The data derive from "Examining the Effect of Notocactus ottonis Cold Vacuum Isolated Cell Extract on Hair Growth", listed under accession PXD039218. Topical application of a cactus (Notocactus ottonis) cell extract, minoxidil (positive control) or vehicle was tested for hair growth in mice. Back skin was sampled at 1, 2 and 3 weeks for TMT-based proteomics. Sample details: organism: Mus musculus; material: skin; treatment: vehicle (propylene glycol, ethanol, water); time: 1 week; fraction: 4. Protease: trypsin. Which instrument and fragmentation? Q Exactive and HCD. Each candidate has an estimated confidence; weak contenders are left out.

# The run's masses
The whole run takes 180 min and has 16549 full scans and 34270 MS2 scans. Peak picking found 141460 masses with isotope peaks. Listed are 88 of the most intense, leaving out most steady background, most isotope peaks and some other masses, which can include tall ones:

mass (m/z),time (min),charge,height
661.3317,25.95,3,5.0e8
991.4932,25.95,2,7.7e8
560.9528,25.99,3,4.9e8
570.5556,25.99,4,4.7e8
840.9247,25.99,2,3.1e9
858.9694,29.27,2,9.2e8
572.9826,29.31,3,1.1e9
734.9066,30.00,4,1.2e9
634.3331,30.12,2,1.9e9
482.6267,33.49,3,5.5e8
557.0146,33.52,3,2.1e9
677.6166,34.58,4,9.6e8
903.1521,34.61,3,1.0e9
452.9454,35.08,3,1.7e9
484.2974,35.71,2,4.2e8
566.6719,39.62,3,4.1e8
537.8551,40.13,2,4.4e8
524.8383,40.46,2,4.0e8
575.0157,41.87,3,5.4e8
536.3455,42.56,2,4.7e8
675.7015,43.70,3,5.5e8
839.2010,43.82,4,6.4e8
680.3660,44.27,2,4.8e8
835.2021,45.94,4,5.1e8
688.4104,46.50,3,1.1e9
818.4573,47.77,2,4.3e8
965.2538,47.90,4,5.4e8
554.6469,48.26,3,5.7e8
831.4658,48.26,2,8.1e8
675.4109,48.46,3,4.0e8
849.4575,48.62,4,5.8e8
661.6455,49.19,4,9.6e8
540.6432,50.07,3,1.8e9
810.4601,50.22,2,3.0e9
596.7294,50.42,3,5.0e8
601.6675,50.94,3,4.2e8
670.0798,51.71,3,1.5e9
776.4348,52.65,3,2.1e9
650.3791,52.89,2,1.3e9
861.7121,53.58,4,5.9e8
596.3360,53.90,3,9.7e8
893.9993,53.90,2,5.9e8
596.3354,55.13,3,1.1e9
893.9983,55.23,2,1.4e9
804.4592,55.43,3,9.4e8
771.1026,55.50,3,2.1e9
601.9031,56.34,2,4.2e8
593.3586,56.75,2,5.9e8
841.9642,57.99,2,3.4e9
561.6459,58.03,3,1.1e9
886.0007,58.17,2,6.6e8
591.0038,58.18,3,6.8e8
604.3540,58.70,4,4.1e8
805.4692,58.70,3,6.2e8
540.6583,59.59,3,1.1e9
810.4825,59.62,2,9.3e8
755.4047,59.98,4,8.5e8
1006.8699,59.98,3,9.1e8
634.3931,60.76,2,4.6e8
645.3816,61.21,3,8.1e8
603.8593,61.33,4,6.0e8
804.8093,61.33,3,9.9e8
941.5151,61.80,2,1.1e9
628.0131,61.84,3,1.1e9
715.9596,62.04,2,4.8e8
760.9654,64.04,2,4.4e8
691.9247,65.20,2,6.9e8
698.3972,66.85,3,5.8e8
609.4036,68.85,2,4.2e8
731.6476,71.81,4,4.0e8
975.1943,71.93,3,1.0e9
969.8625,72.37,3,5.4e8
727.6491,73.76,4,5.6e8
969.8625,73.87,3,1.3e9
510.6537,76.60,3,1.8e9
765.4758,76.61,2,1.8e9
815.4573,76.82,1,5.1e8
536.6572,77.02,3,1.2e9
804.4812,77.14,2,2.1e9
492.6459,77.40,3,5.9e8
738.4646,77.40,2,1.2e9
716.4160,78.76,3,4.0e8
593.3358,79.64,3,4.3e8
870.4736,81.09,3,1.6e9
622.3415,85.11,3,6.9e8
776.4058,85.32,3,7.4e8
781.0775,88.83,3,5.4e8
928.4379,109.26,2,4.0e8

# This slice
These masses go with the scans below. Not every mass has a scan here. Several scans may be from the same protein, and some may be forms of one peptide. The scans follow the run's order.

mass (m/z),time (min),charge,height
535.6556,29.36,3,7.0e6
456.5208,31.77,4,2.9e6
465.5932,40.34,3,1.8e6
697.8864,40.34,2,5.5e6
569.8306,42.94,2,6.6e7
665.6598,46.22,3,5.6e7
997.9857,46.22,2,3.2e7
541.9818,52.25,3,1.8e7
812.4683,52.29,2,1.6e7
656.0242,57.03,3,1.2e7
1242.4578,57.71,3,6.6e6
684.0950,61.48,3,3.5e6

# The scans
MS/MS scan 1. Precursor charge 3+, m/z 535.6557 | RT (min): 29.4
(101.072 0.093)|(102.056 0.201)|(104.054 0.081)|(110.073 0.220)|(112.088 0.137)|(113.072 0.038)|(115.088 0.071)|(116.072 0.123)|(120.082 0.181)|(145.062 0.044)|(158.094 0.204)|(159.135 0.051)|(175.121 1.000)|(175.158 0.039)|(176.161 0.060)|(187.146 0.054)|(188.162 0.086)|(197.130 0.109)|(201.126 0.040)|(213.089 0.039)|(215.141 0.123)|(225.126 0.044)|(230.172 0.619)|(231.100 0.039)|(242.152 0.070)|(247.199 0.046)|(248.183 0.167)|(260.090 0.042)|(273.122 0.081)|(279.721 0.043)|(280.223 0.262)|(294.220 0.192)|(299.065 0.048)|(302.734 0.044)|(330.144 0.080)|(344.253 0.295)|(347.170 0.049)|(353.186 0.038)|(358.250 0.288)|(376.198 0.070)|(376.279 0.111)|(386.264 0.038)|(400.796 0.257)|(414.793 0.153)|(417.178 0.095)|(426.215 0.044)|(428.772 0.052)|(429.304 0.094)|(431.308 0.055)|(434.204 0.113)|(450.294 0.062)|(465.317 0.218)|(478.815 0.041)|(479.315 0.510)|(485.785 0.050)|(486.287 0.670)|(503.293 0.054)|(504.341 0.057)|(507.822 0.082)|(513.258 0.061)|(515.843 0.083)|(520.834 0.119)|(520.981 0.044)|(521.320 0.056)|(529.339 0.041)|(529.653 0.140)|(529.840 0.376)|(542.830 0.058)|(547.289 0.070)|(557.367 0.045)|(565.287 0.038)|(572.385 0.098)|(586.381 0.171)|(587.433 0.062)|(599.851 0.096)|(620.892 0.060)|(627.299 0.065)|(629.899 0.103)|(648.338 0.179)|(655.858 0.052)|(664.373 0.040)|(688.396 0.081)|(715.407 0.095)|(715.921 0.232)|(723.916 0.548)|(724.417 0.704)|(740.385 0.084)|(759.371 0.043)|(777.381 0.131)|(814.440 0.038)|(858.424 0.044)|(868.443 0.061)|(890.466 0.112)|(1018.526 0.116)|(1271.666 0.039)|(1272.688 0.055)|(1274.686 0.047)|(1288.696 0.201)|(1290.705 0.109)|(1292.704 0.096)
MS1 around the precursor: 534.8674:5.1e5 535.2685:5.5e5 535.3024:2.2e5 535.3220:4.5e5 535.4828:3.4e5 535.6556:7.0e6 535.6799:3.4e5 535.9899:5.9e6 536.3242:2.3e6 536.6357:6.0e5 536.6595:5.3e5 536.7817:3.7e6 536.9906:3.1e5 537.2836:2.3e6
Ion assignments:
y1: 175.12
y3: 347.17
y4: 434.20
y5: 547.29
y6: 648.34
y7: 777.38
y8: 890.47
y9: 1018.53
b1: 587.43
b1²⁺: 294.22
b2²⁺: 358.25
b3²⁺: 414.79
b4²⁺: 479.32
b5²⁺: 529.84
b6²⁺: 586.38
b7²⁺: 629.90
b9²⁺: 715.92
y1-NH3: 158.09
y2-NH3: 273.12
y3-NH3: 330.14
y4-NH3: 417.18
y7-H2O: 759.37
b5-H2O²⁺: 520.83
b7-H2O²⁺: 620.89
precursor-H2O³⁺: 529.65
SGD internal: 260.09
Imm-Q: 101.07
Imm-E: 102.06
Imm-R-NH3: 112.09
cleaved tag: 230.17
Sequences that fit:
1. (+229.16)-K(+229.16)QLETLSGDR [near certain, 99%]
Protein: Keratin, type II cytoskeletal 71 (Krt71, Q9R0H5, Mus musculus) (or a close relative)

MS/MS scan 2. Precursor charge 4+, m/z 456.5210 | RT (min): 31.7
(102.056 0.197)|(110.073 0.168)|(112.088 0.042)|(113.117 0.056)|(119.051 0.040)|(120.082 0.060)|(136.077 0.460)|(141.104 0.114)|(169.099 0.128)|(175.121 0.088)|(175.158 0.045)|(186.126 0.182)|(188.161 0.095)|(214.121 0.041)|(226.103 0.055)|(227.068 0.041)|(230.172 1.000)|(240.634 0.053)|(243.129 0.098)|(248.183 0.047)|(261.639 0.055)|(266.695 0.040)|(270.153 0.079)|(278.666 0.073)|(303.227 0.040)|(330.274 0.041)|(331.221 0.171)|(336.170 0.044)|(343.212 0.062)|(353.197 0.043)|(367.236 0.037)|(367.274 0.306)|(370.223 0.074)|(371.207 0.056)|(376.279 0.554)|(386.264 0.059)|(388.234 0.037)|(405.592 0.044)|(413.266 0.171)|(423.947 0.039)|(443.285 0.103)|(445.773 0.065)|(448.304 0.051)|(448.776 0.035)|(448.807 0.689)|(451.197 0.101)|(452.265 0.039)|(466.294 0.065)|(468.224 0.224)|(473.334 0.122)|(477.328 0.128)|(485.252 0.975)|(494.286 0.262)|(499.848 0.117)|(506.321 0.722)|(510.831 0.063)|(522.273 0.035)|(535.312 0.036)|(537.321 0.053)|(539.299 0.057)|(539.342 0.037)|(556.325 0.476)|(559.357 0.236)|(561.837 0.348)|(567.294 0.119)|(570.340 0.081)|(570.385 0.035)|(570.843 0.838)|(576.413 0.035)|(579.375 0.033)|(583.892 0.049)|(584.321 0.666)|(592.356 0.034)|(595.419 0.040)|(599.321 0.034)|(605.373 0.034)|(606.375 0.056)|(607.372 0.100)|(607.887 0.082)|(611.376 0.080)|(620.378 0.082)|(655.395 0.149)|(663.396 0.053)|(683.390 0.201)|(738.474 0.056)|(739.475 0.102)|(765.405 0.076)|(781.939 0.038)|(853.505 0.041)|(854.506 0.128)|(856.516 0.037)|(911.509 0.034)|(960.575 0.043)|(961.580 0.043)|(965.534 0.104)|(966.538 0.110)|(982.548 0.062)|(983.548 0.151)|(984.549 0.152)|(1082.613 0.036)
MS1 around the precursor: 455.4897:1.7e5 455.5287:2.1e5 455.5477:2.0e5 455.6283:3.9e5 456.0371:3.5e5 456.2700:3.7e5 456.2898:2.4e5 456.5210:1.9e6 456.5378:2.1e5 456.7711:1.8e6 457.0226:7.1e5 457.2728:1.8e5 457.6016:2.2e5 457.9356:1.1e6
Ion assignments:
y1: 376.28
y2²⁺: 367.27
y3²⁺: 448.81
y4²⁺: 506.32
y5²⁺: 570.84
y6²⁺: 620.38
y9³⁺: 537.32
y10³⁺: 570.34
b2: 214.12
b3: 370.22
b4: 485.25
b4²⁺: 243.13
b5: 584.32
b6: 683.39
y5-H2O²⁺: 561.84
y6-H2O²⁺: 611.38
b3-NH3: 353.20
b4-NH3: 468.22
b5-NH3: 567.29
a2: 186.13
a5: 556.33
a6: 655.40
precursor-NH3⁴⁺: 452.27
VRD internal: 371.21
EDYK(+229.16) internal: 765.41
Imm-E: 102.06
Imm-R-NH3: 112.09
Imm-Y: 136.08
cleaved tag: 230.17
Sequences that fit:
1. NVRDVVEDYK(+229.16)K(+229.16) [near certain, 99%]
Protein: Keratin, type II cytoskeletal 71 (Krt71, Q9R0H5, Mus musculus) (or a close relative)

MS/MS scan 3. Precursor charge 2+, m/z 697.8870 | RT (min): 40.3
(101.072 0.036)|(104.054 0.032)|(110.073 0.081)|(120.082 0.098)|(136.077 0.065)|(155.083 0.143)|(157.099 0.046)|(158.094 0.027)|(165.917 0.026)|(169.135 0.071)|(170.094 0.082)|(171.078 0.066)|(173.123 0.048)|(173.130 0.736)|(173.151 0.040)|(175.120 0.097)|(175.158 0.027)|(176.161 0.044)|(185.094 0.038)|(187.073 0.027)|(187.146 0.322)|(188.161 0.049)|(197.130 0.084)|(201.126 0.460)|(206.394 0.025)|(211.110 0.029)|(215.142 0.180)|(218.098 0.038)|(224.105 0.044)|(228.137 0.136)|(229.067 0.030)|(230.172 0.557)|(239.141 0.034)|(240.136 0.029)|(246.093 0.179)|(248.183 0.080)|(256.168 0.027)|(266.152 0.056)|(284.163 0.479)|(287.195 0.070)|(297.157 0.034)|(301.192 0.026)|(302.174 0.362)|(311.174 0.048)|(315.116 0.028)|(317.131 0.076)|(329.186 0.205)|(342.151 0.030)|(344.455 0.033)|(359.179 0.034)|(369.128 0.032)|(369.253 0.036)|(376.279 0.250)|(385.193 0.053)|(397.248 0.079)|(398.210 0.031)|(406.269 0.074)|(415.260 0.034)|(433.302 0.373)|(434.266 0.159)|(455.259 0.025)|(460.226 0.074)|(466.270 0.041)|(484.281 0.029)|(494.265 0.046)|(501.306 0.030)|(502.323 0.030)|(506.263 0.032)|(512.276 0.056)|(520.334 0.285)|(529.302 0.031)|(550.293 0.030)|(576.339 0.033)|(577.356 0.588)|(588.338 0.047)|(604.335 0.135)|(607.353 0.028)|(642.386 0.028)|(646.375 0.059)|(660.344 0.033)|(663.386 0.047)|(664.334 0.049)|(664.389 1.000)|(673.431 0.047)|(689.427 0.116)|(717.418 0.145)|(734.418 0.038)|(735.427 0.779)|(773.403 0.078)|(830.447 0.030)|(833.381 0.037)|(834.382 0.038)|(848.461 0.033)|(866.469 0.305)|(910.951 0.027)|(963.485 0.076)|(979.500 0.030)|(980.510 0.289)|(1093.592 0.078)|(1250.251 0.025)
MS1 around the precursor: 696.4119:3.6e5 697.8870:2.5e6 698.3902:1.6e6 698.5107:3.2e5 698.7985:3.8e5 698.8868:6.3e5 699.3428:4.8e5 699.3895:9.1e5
Ion assignments:
y1: 376.28
y2: 433.30
y3: 520.33
y4: 577.36
y5: 664.39
y6: 735.43
y7: 866.47
y8: 980.51
y9: 1093.59
b2: 201.13
b3: 302.17
b4: 415.26
b5: 529.30
b6: 660.34
y3-H2O: 502.32
y5-H2O: 646.38
y6-H2O: 717.42
y7-H2O: 848.46
y8-NH3: 963.49
b3-H2O: 284.16
b4-H2O: 397.25
b5-NH3: 512.28
a2: 173.13
a5: 501.31
IT-CO internal: 187.15
IT-H2O internal: 197.13
IT internal: 215.14
NM-CO internal: 218.10
LN internal: 228.14
NM internal: 246.09
TLN-H2O internal: 311.17
NMA internal: 317.13
TLN internal: 329.19
LNM internal: 359.18
TLNM internal: 460.23
Imm-M: 104.05
cleaved tag: 230.17
Sequences that fit:
1. SITLNMASGSGK(+229.16) [near certain, 99%]
Protein: Keratin, type II cytoskeletal 71 (Krt71, Q9R0H5, Mus musculus) (or a close relative)

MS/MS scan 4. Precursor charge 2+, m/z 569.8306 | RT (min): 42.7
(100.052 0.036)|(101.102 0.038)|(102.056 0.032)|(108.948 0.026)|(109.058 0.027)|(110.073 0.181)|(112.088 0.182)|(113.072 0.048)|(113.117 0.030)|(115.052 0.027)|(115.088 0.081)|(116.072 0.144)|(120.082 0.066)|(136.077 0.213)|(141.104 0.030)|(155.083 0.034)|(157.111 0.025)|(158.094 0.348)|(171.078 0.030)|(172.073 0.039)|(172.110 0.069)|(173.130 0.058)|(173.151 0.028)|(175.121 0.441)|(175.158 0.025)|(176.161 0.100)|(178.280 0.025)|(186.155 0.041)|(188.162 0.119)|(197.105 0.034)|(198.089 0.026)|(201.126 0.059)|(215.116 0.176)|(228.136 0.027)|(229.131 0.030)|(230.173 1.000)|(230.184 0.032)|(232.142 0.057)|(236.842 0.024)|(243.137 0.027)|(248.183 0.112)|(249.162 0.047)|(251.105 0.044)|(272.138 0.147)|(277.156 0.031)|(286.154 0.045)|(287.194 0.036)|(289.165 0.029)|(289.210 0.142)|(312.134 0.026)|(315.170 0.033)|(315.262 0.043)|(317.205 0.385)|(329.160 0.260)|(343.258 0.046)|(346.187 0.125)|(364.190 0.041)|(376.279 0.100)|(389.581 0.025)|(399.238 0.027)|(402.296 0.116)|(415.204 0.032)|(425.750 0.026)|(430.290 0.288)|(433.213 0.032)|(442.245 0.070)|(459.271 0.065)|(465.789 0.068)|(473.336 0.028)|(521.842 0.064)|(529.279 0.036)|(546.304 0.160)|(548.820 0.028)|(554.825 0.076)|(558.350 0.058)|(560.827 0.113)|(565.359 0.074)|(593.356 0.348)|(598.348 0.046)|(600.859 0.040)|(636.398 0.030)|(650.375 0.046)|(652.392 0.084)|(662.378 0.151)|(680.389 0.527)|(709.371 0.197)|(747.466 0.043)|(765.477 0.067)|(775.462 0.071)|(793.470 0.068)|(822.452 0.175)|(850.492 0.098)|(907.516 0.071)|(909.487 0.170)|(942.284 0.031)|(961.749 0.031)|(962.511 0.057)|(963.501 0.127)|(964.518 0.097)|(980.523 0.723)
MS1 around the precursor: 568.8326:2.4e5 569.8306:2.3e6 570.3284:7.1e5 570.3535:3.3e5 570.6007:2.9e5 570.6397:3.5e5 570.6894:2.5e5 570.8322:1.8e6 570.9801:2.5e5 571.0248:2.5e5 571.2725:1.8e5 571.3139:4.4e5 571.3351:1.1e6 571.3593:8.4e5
Ion assignments:
y1: 175.12
y2: 232.14
y3: 289.17
y4: 346.19
y5: 459.27
y6: 546.30
y7: 709.37
y8: 822.45
b1: 317.21
b2: 430.29
b3: 593.36
b4: 680.39
b5: 793.47
b6: 850.49
b7: 907.52
y1-H2O: 157.11
y1-NH3: 158.09
y2-NH3: 215.12
y3-NH3: 272.14
y4-NH3: 329.16
y5-NH3: 442.25
y6-NH3: 529.28
b4-H2O: 662.38
b5-H2O: 775.46
a1: 289.21
a2: 402.30
a3: 565.36
a4: 652.39
a5: 765.48
precursor-H2O²⁺: 560.83
GG internal: 115.05
GGG internal: 172.07
SL-CO internal: 173.13
SL internal: 201.13
LGG internal: 228.14
LY-CO internal: 249.16
YS internal: 251.11
LY internal: 277.16
SLGG internal: 315.17
LYS internal: 364.19
Imm-R-NH3: 112.09
Imm-Y: 136.08
cleaved tag: 230.17
Sequences that fit:
1. (+229.16)-SLYSLGGGR [near certain, 99%]
Protein: Keratin, type II cytoskeletal 71 (Krt71, Q9R0H5, Mus musculus) (or a close relative)

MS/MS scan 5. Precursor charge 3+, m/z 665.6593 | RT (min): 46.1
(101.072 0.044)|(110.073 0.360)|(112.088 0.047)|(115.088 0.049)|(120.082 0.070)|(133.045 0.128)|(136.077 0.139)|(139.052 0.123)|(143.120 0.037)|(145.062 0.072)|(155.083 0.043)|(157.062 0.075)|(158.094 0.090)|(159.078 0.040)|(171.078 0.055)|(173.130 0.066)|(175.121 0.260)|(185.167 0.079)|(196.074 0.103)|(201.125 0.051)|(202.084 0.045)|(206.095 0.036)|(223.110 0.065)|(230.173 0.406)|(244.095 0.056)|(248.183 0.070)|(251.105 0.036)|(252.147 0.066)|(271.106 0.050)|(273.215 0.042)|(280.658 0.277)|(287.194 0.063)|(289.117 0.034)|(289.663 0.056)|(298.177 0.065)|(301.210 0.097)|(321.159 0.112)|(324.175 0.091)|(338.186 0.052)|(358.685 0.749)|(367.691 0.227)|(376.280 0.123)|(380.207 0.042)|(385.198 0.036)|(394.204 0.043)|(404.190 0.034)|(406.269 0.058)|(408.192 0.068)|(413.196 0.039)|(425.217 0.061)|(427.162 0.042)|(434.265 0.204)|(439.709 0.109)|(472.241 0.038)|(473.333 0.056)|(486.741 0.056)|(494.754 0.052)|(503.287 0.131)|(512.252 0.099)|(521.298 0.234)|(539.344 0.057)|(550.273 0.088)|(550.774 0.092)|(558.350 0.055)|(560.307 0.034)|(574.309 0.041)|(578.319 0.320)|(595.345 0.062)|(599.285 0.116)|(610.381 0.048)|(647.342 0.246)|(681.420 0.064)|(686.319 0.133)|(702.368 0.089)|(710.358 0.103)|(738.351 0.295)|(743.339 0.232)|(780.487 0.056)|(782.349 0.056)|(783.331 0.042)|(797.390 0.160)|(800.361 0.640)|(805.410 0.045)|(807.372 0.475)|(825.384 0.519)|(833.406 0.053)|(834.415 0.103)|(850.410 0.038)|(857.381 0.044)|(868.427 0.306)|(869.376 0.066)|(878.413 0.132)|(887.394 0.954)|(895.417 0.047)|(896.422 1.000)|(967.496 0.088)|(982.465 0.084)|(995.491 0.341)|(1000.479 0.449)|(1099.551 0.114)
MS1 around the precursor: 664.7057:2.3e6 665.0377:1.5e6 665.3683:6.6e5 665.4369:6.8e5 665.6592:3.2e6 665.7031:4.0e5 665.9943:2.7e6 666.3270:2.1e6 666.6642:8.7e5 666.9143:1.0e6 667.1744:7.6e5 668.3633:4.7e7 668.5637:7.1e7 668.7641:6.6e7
Ion assignments:
y1: 175.12
y2: 338.19
y3: 425.22
y4: 512.25
y5: 599.29
y6: 686.32
y7: 743.34
y8: 800.36
y9: 887.39
y10: 1000.48
y11: 1099.55
y11²⁺: 550.27
b1: 287.19
b2: 434.27
b3: 521.30
b4: 578.32
b5: 738.35
b6: 825.38
b7: 896.42
b8: 995.49
y1-NH3: 158.09
y2-NH3: 321.16
y3-NH3: 408.19
y8-H2O: 782.35
y8-NH3: 783.33
y9-H2O: 869.38
y10-H2O: 982.47
b3-H2O: 503.29
b4-H2O: 560.31
b6-H2O: 807.37
b7-H2O: 878.41
a2: 406.27
a5: 710.36
a6: 797.39
a7: 868.43
a8: 967.50
SG internal: 145.06
SA internal: 159.08
LS-CO internal: 173.13
LS internal: 201.13
SGG internal: 202.08
SY-CO internal: 223.11
SY internal: 251.11
SGGS internal: 289.12
Imm-R-NH3: 112.09
Imm-F: 120.08
Imm-C(cam): 133.05
Imm-Y: 136.08
cleaved tag: 230.17
y11²⁺+i: 550.77
Sequences that fit:
1. (+229.16)-GFSGC(+57.02)SAVLSGGSSSSYR [near certain, 99%]
Protein: Keratin, type II cytoskeletal 71 (Krt71, Q9R0H5, Mus musculus) (or a close relative)
Likely also present: (+229.16)-TNEQMHQLVAAYK(+229.16) [z=3] - y1 376.28, y2 539.34, b3 574.31, y3 610.38, y4 681.42, b4 702.37, y5 780.49, b5 833.41

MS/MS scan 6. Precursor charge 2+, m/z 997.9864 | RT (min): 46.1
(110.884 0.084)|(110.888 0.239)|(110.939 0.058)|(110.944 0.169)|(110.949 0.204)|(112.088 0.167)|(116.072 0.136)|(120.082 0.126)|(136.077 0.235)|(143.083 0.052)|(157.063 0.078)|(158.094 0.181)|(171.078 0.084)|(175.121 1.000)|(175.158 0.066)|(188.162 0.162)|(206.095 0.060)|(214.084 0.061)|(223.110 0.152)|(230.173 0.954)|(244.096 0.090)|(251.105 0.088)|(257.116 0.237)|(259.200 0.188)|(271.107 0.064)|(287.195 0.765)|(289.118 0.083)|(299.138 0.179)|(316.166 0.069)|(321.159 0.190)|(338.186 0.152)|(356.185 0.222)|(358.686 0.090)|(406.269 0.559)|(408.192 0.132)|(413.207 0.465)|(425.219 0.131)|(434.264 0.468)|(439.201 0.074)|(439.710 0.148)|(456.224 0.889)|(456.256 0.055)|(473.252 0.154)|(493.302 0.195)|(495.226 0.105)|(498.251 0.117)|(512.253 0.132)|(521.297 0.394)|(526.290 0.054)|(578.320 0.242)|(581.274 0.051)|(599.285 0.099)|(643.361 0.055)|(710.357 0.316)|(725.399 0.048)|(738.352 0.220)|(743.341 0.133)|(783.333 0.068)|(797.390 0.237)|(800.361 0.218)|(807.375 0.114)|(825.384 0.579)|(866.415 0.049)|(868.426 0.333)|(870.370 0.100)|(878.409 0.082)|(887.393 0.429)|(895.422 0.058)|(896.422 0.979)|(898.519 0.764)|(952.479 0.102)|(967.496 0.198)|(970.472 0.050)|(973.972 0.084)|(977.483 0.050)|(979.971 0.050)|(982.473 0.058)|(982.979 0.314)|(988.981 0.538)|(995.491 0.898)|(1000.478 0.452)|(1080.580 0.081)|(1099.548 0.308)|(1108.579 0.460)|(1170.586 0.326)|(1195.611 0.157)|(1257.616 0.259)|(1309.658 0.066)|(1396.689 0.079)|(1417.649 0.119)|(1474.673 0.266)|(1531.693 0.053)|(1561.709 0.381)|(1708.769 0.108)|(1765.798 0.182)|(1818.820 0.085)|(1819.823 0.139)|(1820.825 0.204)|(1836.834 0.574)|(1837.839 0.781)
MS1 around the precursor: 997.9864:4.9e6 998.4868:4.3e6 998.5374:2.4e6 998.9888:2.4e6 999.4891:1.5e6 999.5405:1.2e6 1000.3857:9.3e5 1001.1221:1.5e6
Same neutral mass as scan 5, in a different charge state and at about the same time. Shared peaks include scan 5's y3, y4, y5, y7, y8, y9, y10 and y11.
Ion assignments:
y1: 175.12
y2: 338.19
y3: 425.22
y4: 512.25
y5: 599.29
y7: 743.34
y8: 800.36
y9: 887.39
y10: 1000.48
y11: 1099.55
y12: 1170.59
y13: 1257.62
y14: 1417.65
y15: 1474.67
y16: 1561.71
y17: 1708.77
b1: 287.20
b2: 434.26
b3: 521.30
b4: 578.32
b5: 738.35
b6: 825.38
b7: 896.42
b8: 995.49
b9: 1108.58
b10: 1195.61
b12: 1309.66
b13: 1396.69
y1-NH3: 158.09
y2-NH3: 321.16
y3-NH3: 408.19
y4-NH3: 495.23
y5-H2O: 581.27
y8-NH3: 783.33
y9-NH3: 870.37
y10-H2O: 982.47
b6-H2O: 807.38
b7-H2O: 878.41
b8-H2O: 977.48
a1: 259.20
a2: 406.27
a3: 493.30
a5: 710.36
a6: 797.39
a7: 868.43
a8: 967.50
a9: 1080.58
precursor-H2O²⁺: 988.98
SY-CO internal: 223.11
SY internal: 251.11
SGGS internal: 289.12
Imm-R-NH3: 112.09
Imm-F: 120.08
Imm-Y: 136.08
cleaved tag: 230.17
Sequences that fit:
1. (+229.16)-GFSGC(+57.02)SAVLSGGSSSSYR [near certain, 99%]
Protein: Keratin, type II cytoskeletal 71 (Krt71, Q9R0H5, Mus musculus) (or a close relative)

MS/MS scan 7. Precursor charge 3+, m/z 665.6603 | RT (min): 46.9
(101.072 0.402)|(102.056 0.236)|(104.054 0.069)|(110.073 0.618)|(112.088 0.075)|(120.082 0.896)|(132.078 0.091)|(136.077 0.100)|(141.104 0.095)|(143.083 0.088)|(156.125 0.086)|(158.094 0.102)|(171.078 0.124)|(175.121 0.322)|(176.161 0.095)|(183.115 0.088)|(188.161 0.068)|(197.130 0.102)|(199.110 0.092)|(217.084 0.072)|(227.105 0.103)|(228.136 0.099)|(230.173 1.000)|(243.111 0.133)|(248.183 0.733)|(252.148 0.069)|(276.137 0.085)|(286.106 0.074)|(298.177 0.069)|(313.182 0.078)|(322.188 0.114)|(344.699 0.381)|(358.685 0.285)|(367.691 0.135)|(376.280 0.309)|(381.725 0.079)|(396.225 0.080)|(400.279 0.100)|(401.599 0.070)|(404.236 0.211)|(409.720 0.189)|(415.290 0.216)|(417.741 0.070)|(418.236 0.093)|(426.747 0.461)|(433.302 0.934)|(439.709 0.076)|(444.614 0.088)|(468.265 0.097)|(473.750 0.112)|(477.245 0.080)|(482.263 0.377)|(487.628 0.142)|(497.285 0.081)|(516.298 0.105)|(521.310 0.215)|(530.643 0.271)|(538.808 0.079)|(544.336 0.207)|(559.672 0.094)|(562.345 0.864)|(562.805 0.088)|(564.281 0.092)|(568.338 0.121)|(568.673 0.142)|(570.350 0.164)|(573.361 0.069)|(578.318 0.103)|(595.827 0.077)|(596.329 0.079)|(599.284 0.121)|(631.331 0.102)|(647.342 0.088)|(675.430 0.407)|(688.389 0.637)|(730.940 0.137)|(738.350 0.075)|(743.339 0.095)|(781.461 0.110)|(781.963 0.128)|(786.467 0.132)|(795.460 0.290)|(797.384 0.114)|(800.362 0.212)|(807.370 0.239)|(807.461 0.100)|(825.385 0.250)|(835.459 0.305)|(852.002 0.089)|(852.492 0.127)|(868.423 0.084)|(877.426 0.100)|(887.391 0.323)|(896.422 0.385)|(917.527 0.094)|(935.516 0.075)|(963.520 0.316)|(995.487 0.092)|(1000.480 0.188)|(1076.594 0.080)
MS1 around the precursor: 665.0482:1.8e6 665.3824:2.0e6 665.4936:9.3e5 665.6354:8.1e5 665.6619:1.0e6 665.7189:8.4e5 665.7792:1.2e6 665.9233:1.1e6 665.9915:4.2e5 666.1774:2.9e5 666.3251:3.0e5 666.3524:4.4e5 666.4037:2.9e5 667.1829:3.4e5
Same neutral mass as scan 6, at another charge. Recurring here: that scan's b7, b8, y1, y5, y7, y8, y9 and y10.
Ion assignments:
y1: 175.12
y5: 599.28
y7: 743.34
y8: 800.36
y9: 887.39
y10: 1000.48
b4: 578.32
b5: 738.35
b6: 825.39
b7: 896.42
b8: 995.49
y1-NH3: 158.09
b6-H2O: 807.37
a6: 797.38
a7: 868.42
Imm-R-NH3: 112.09
Imm-F: 120.08
Imm-Y: 136.08
cleaved tag: 230.17
Sequences that fit:
1. (+229.16)-GFSGC(+57.02)SAVLSGGSSSSYR [near certain, 99%]
Protein: Keratin, type II cytoskeletal 71 (Krt71, Q9R0H5, Mus musculus) (or a close relative)

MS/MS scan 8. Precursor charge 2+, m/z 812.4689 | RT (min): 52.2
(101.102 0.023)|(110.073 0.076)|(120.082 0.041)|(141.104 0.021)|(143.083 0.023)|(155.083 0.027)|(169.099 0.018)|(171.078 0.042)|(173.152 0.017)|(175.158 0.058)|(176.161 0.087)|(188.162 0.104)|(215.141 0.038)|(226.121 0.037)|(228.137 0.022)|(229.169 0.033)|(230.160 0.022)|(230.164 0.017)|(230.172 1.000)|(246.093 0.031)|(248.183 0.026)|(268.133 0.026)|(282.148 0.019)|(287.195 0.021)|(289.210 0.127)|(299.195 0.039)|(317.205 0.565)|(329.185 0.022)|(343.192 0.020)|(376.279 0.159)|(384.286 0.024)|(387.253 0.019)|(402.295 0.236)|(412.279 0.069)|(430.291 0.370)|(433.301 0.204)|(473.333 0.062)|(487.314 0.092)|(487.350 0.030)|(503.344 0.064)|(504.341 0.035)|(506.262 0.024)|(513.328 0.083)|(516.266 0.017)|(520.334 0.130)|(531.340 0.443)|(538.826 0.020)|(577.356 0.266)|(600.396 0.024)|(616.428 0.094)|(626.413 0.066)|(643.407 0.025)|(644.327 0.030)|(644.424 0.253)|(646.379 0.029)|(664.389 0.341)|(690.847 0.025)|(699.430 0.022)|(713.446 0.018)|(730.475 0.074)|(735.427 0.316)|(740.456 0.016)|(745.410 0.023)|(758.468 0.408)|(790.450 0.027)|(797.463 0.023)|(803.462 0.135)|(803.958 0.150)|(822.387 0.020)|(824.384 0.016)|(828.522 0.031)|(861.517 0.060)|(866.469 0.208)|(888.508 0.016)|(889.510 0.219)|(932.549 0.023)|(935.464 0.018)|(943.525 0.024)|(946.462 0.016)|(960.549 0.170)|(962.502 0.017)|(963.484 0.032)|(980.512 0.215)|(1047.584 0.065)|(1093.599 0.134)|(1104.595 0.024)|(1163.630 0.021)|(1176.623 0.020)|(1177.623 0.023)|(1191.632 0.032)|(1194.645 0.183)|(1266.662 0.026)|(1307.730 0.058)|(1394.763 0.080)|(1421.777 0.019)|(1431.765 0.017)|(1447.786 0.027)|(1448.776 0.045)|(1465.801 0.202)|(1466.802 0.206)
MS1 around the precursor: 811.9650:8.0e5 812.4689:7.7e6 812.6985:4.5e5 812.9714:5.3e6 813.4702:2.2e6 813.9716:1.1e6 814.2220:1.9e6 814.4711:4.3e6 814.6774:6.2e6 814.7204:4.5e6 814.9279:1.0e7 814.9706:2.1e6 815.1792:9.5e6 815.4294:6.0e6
Compared with scan 3, this peptide measures about 229.16 Da heavier. The peaks in common include scan 3's y2, y3, y4, y5, y6, y7, y8 and y9. Shifted by that mass: scan 3's b2 to 430.29, b3 to 531.34, b4 to 644.42, b5 to 758.47, b6 to 889.51.
Ion assignments:
y1: 376.28
y2: 433.30
y3: 520.33
y4: 577.36
y5: 664.39
y6: 735.43
y7: 866.47
y8: 980.51
y9: 1093.60
y10: 1194.65
y11: 1307.73
b1: 317.21
b2: 430.29
b3: 531.34
b4: 644.42
b5: 758.47
b6: 889.51
b7: 960.55
b8: 1047.58
b9: 1104.60
b10: 1191.63
y5-H2O: 646.38
y8-H2O: 962.50
y8-NH3: 963.48
y10-NH3: 1177.62
b2-H2O: 412.28
b3-H2O: 513.33
b4-H2O: 626.41
b5-H2O: 740.46
b7-NH3: 943.53
a1: 289.21
a2: 402.30
a3: 503.34
a4: 616.43
a5: 730.48
a6: 861.52
a7: 932.55
precursor-H2O²⁺: 803.46
precursor-NH3²⁺: 803.96
IT internal: 215.14
LN internal: 228.14
NM internal: 246.09
TLN internal: 329.19
cleaved tag: 230.17
Sequences that fit:
1. (+229.16)-SITLNMASGSGK(+229.16) [near certain, 99%]
Protein: Keratin, type II cytoskeletal 71 (Krt71, Q9R0H5, Mus musculus) (or a close relative)

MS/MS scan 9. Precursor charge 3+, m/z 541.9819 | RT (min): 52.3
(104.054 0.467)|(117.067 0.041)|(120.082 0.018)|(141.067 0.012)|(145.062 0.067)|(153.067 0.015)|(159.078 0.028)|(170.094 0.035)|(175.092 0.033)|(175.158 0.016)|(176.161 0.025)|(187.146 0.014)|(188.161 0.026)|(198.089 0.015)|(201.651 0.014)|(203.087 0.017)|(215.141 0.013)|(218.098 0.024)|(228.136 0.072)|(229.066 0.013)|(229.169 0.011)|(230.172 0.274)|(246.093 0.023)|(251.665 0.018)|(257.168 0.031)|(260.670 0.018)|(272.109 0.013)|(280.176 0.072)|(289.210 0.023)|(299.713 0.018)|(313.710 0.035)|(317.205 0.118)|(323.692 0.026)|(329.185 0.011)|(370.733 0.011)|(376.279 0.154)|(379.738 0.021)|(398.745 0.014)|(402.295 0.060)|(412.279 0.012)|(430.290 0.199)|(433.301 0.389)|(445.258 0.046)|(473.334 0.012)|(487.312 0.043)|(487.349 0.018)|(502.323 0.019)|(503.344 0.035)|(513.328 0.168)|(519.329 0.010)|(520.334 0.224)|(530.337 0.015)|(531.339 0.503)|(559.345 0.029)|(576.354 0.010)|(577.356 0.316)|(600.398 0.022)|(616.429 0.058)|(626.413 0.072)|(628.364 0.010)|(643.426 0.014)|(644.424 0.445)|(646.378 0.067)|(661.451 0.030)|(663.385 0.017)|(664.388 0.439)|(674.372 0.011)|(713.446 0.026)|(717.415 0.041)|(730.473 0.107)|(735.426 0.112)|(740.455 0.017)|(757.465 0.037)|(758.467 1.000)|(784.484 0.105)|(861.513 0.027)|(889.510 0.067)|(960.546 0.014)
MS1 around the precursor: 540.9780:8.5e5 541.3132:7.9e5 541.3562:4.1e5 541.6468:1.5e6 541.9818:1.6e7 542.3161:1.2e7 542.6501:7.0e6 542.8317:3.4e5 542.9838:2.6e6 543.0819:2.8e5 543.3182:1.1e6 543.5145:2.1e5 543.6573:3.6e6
The same neutral mass as scan 8, at another charge and at about the same time. Shared peaks include scan 8's b6, b7, y1, y2, y3, y4, y5 and y6.
Ion assignments:
y1: 376.28
y2: 433.30
y3: 520.33
y3²⁺: 260.67
y4: 577.36
y5: 664.39
y6: 735.43
b1: 317.21
b2: 430.29
b3: 531.34
b4: 644.42
b5: 758.47
b6: 889.51
b7: 960.55
y3-H2O: 502.32
y3-H2O²⁺: 251.67
y4-H2O: 559.35
y4-H2O²⁺: 280.18
y5-H2O: 646.38
y5-H2O²⁺: 323.69
y6-H2O: 717.42
b2-H2O: 412.28
b3-H2O: 513.33
b4-H2O: 626.41
b5-H2O: 740.46
a1: 289.21
a2: 402.30
a3: 503.34
a4: 616.43
a5: 730.47
a6: 861.51
SG-CO internal: 117.07
AS-H2O internal: 141.07
SG internal: 145.06
AS internal: 159.08
MA-CO internal: 175.09
IT-CO internal: 187.15
MA internal: 203.09
IT internal: 215.14
NM-CO internal: 218.10
LN internal: 228.14
NM internal: 246.09
TLN internal: 329.19
Imm-M: 104.05
cleaved tag: 230.17
Sequences that fit:
1. (+229.16)-SITLNMASGSGK(+229.16) [near certain, 99%]
Protein: Keratin, type II cytoskeletal 71 (Krt71, Q9R0H5, Mus musculus) (or a close relative)

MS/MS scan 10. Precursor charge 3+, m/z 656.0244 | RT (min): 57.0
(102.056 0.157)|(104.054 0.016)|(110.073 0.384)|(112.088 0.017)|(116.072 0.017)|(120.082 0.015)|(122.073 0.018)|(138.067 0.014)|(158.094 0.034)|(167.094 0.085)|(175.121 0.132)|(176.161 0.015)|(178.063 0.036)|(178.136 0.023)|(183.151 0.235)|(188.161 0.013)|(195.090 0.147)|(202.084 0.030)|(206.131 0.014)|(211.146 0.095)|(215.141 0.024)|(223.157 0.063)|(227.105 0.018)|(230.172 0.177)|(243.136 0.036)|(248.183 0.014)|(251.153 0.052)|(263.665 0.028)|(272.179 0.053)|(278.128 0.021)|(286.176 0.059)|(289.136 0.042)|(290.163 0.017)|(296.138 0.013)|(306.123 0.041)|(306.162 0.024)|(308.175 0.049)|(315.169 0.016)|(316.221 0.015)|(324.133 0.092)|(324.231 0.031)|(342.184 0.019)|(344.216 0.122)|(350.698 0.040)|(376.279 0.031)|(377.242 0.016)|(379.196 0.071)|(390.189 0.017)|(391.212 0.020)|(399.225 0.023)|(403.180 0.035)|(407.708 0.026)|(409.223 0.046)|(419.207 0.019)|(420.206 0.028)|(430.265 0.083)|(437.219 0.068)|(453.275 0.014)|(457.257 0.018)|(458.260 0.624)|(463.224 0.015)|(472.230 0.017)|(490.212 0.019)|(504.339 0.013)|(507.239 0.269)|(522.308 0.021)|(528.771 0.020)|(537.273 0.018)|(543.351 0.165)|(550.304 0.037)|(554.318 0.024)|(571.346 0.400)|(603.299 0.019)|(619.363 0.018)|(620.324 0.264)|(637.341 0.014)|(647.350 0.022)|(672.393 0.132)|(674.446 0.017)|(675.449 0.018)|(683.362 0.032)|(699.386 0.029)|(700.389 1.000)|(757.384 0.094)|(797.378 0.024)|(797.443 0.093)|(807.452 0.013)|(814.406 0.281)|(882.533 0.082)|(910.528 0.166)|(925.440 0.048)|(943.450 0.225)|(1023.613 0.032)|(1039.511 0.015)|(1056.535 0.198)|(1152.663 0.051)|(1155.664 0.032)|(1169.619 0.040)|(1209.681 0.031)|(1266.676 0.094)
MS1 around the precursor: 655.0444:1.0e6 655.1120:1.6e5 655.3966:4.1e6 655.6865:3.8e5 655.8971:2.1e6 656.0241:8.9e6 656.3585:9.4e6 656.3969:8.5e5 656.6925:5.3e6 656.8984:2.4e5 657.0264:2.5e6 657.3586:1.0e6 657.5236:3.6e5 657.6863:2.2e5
Ion assignments:
y1: 175.12
y2: 306.16
y3: 420.21
y4: 507.24
y5: 620.32
y6: 757.38
y6²⁺: 379.20
y7: 814.41
y7²⁺: 407.71
y8: 943.45
y8²⁺: 472.23
y9: 1056.54
y9²⁺: 528.77
y10: 1169.62
y11: 1266.68
b1: 344.22
b2: 458.26
b3: 571.35
b4: 700.39
b5: 797.44
b6: 910.53
b7: 1023.61
b8: 1152.66
b9: 1209.68
y1-NH3: 158.09
y2-NH3: 289.14
y3-NH3: 403.18
y4-NH3: 490.21
y5-NH3: 603.30
y7-NH3: 797.38
y8-H2O: 925.44
y8-H2O²⁺: 463.22
y9-NH3: 1039.51
b3-NH3: 554.32
b4-NH3: 683.36
a1: 316.22
a2: 430.27
a3: 543.35
a4: 672.39
a6: 882.53
GH-CO internal: 167.09
PI-CO internal: 183.15
GH internal: 195.09
SN internal: 202.08
PI internal: 211.15
LE-CO internal: 215.14
HI-CO internal: 223.16
EP internal: 227.11
LE internal: 243.14
HI internal: 251.15
EGH-H2O internal: 306.12
GHI internal: 308.18
ISN internal: 315.17
EGH internal: 324.13
PIL internal: 324.23
LEGH internal: 437.22
LEPI internal: 453.28
Imm-E: 102.06
Imm-M: 104.05
Imm-H: 110.07
Imm-R-NH3: 112.09
cleaved tag: 230.17
Sequences that fit:
1. (+229.16)-NNLEPILEGHISNMR [near certain, 99%]
Protein: Keratin, type II cytoskeletal 71 (Krt71, Q9R0H5, Mus musculus) (or a close relative)

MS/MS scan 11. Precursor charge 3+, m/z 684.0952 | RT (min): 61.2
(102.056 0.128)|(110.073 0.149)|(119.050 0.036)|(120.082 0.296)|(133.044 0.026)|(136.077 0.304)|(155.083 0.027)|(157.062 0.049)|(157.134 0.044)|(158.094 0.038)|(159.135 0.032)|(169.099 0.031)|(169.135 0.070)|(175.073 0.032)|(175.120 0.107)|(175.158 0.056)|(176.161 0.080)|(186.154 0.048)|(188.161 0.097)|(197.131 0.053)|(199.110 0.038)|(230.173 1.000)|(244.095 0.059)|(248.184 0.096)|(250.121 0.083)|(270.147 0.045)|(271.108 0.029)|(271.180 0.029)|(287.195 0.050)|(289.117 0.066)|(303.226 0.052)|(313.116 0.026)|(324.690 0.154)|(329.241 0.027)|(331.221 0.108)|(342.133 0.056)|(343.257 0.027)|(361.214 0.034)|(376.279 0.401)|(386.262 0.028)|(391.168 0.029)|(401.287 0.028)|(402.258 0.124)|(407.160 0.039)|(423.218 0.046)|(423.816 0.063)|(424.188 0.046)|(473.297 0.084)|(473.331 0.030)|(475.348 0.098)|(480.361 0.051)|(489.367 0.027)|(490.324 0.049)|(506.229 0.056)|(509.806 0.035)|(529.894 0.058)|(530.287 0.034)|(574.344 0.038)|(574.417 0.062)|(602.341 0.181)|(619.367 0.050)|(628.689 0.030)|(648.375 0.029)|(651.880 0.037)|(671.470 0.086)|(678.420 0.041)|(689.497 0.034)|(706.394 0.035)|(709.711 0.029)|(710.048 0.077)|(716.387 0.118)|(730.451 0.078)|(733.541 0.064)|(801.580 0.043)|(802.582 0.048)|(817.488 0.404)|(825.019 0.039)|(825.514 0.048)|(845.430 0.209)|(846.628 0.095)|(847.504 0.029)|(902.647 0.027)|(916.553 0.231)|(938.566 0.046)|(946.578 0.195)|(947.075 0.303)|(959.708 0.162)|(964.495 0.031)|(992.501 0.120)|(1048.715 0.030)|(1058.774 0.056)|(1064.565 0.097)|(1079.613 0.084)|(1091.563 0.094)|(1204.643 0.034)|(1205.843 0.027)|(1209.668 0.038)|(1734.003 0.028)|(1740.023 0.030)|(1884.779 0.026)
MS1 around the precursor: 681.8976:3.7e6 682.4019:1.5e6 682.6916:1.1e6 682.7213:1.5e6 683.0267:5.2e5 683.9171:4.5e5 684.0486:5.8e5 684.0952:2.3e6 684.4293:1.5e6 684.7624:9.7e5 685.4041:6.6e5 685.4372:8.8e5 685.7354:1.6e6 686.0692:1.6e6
Ion assignments:
y1: 376.28
y2: 733.54
y3: 846.63
y3²⁺: 423.82
y4: 959.71
y4²⁺: 480.36
y5: 1058.77
y5²⁺: 529.89
y6: 1205.84
y10²⁺: 825.02
b1: 331.22
b2: 402.26
b3: 473.30
b4: 602.34
b5: 716.39
b6: 845.43
b7: 992.50
b8: 1091.56
b9: 1204.64
a1: 303.23
a4: 574.34
precursor-NH3³⁺: 678.42
NEF internal: 391.17
Imm-E: 102.06
Imm-F: 120.08
cleaved tag: 230.17
y10²⁺+i: 825.51
Sequences that fit:
1. (+229.16)-TAAENEFVLLK(+229.16)K(+229.16) [near certain, 99%]
Protein: Keratin, type II cytoskeletal 71 (Krt71, Q9R0H5, Mus musculus) (or a close relative)

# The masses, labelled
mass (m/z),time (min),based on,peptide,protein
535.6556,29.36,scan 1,(+229.16)-K(+229.16)QLETLSGDR,Krt71 (or a close relative)
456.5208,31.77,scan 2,NVRDVVEDYK(+229.16)K(+229.16),Krt71 (or a close relative)
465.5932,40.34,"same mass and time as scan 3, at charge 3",SITLNMASGSGK(+229.16),Krt71 (or a close relative)
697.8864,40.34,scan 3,SITLNMASGSGK(+229.16),Krt71 (or a close relative)
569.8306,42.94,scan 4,(+229.16)-SLYSLGGGR,Krt71 (or a close relative)
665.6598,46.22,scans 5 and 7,(+229.16)-GFSGC(+57.02)SAVLSGGSSSSYR,Krt71 (or a close relative)
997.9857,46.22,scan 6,(+229.16)-GFSGC(+57.02)SAVLSGGSSSSYR,Krt71 (or a close relative)
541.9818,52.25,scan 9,(+229.16)-SITLNMASGSGK(+229.16),Krt71 (or a close relative)
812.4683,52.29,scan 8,(+229.16)-SITLNMASGSGK(+229.16),Krt71 (or a close relative)
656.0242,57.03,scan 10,(+229.16)-NNLEPILEGHISNMR,Krt71 (or a close relative)
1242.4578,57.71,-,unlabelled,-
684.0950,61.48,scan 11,(+229.16)-TAAENEFVLLK(+229.16)K(+229.16),Krt71 (or a close relative)

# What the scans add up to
- Scans 1, 2, 3, 4, 5, 6, 7, 8, 9, 10 and 11: 7 peptides of Keratin, type II cytoskeletal 71 (Krt71, Q9R0H5, Mus musculus). These scans cover residues 15-32, 46-66, 176-200, 209-219 and 229-240 of its 524 residues. 2 of the peptides could also come from a close relative.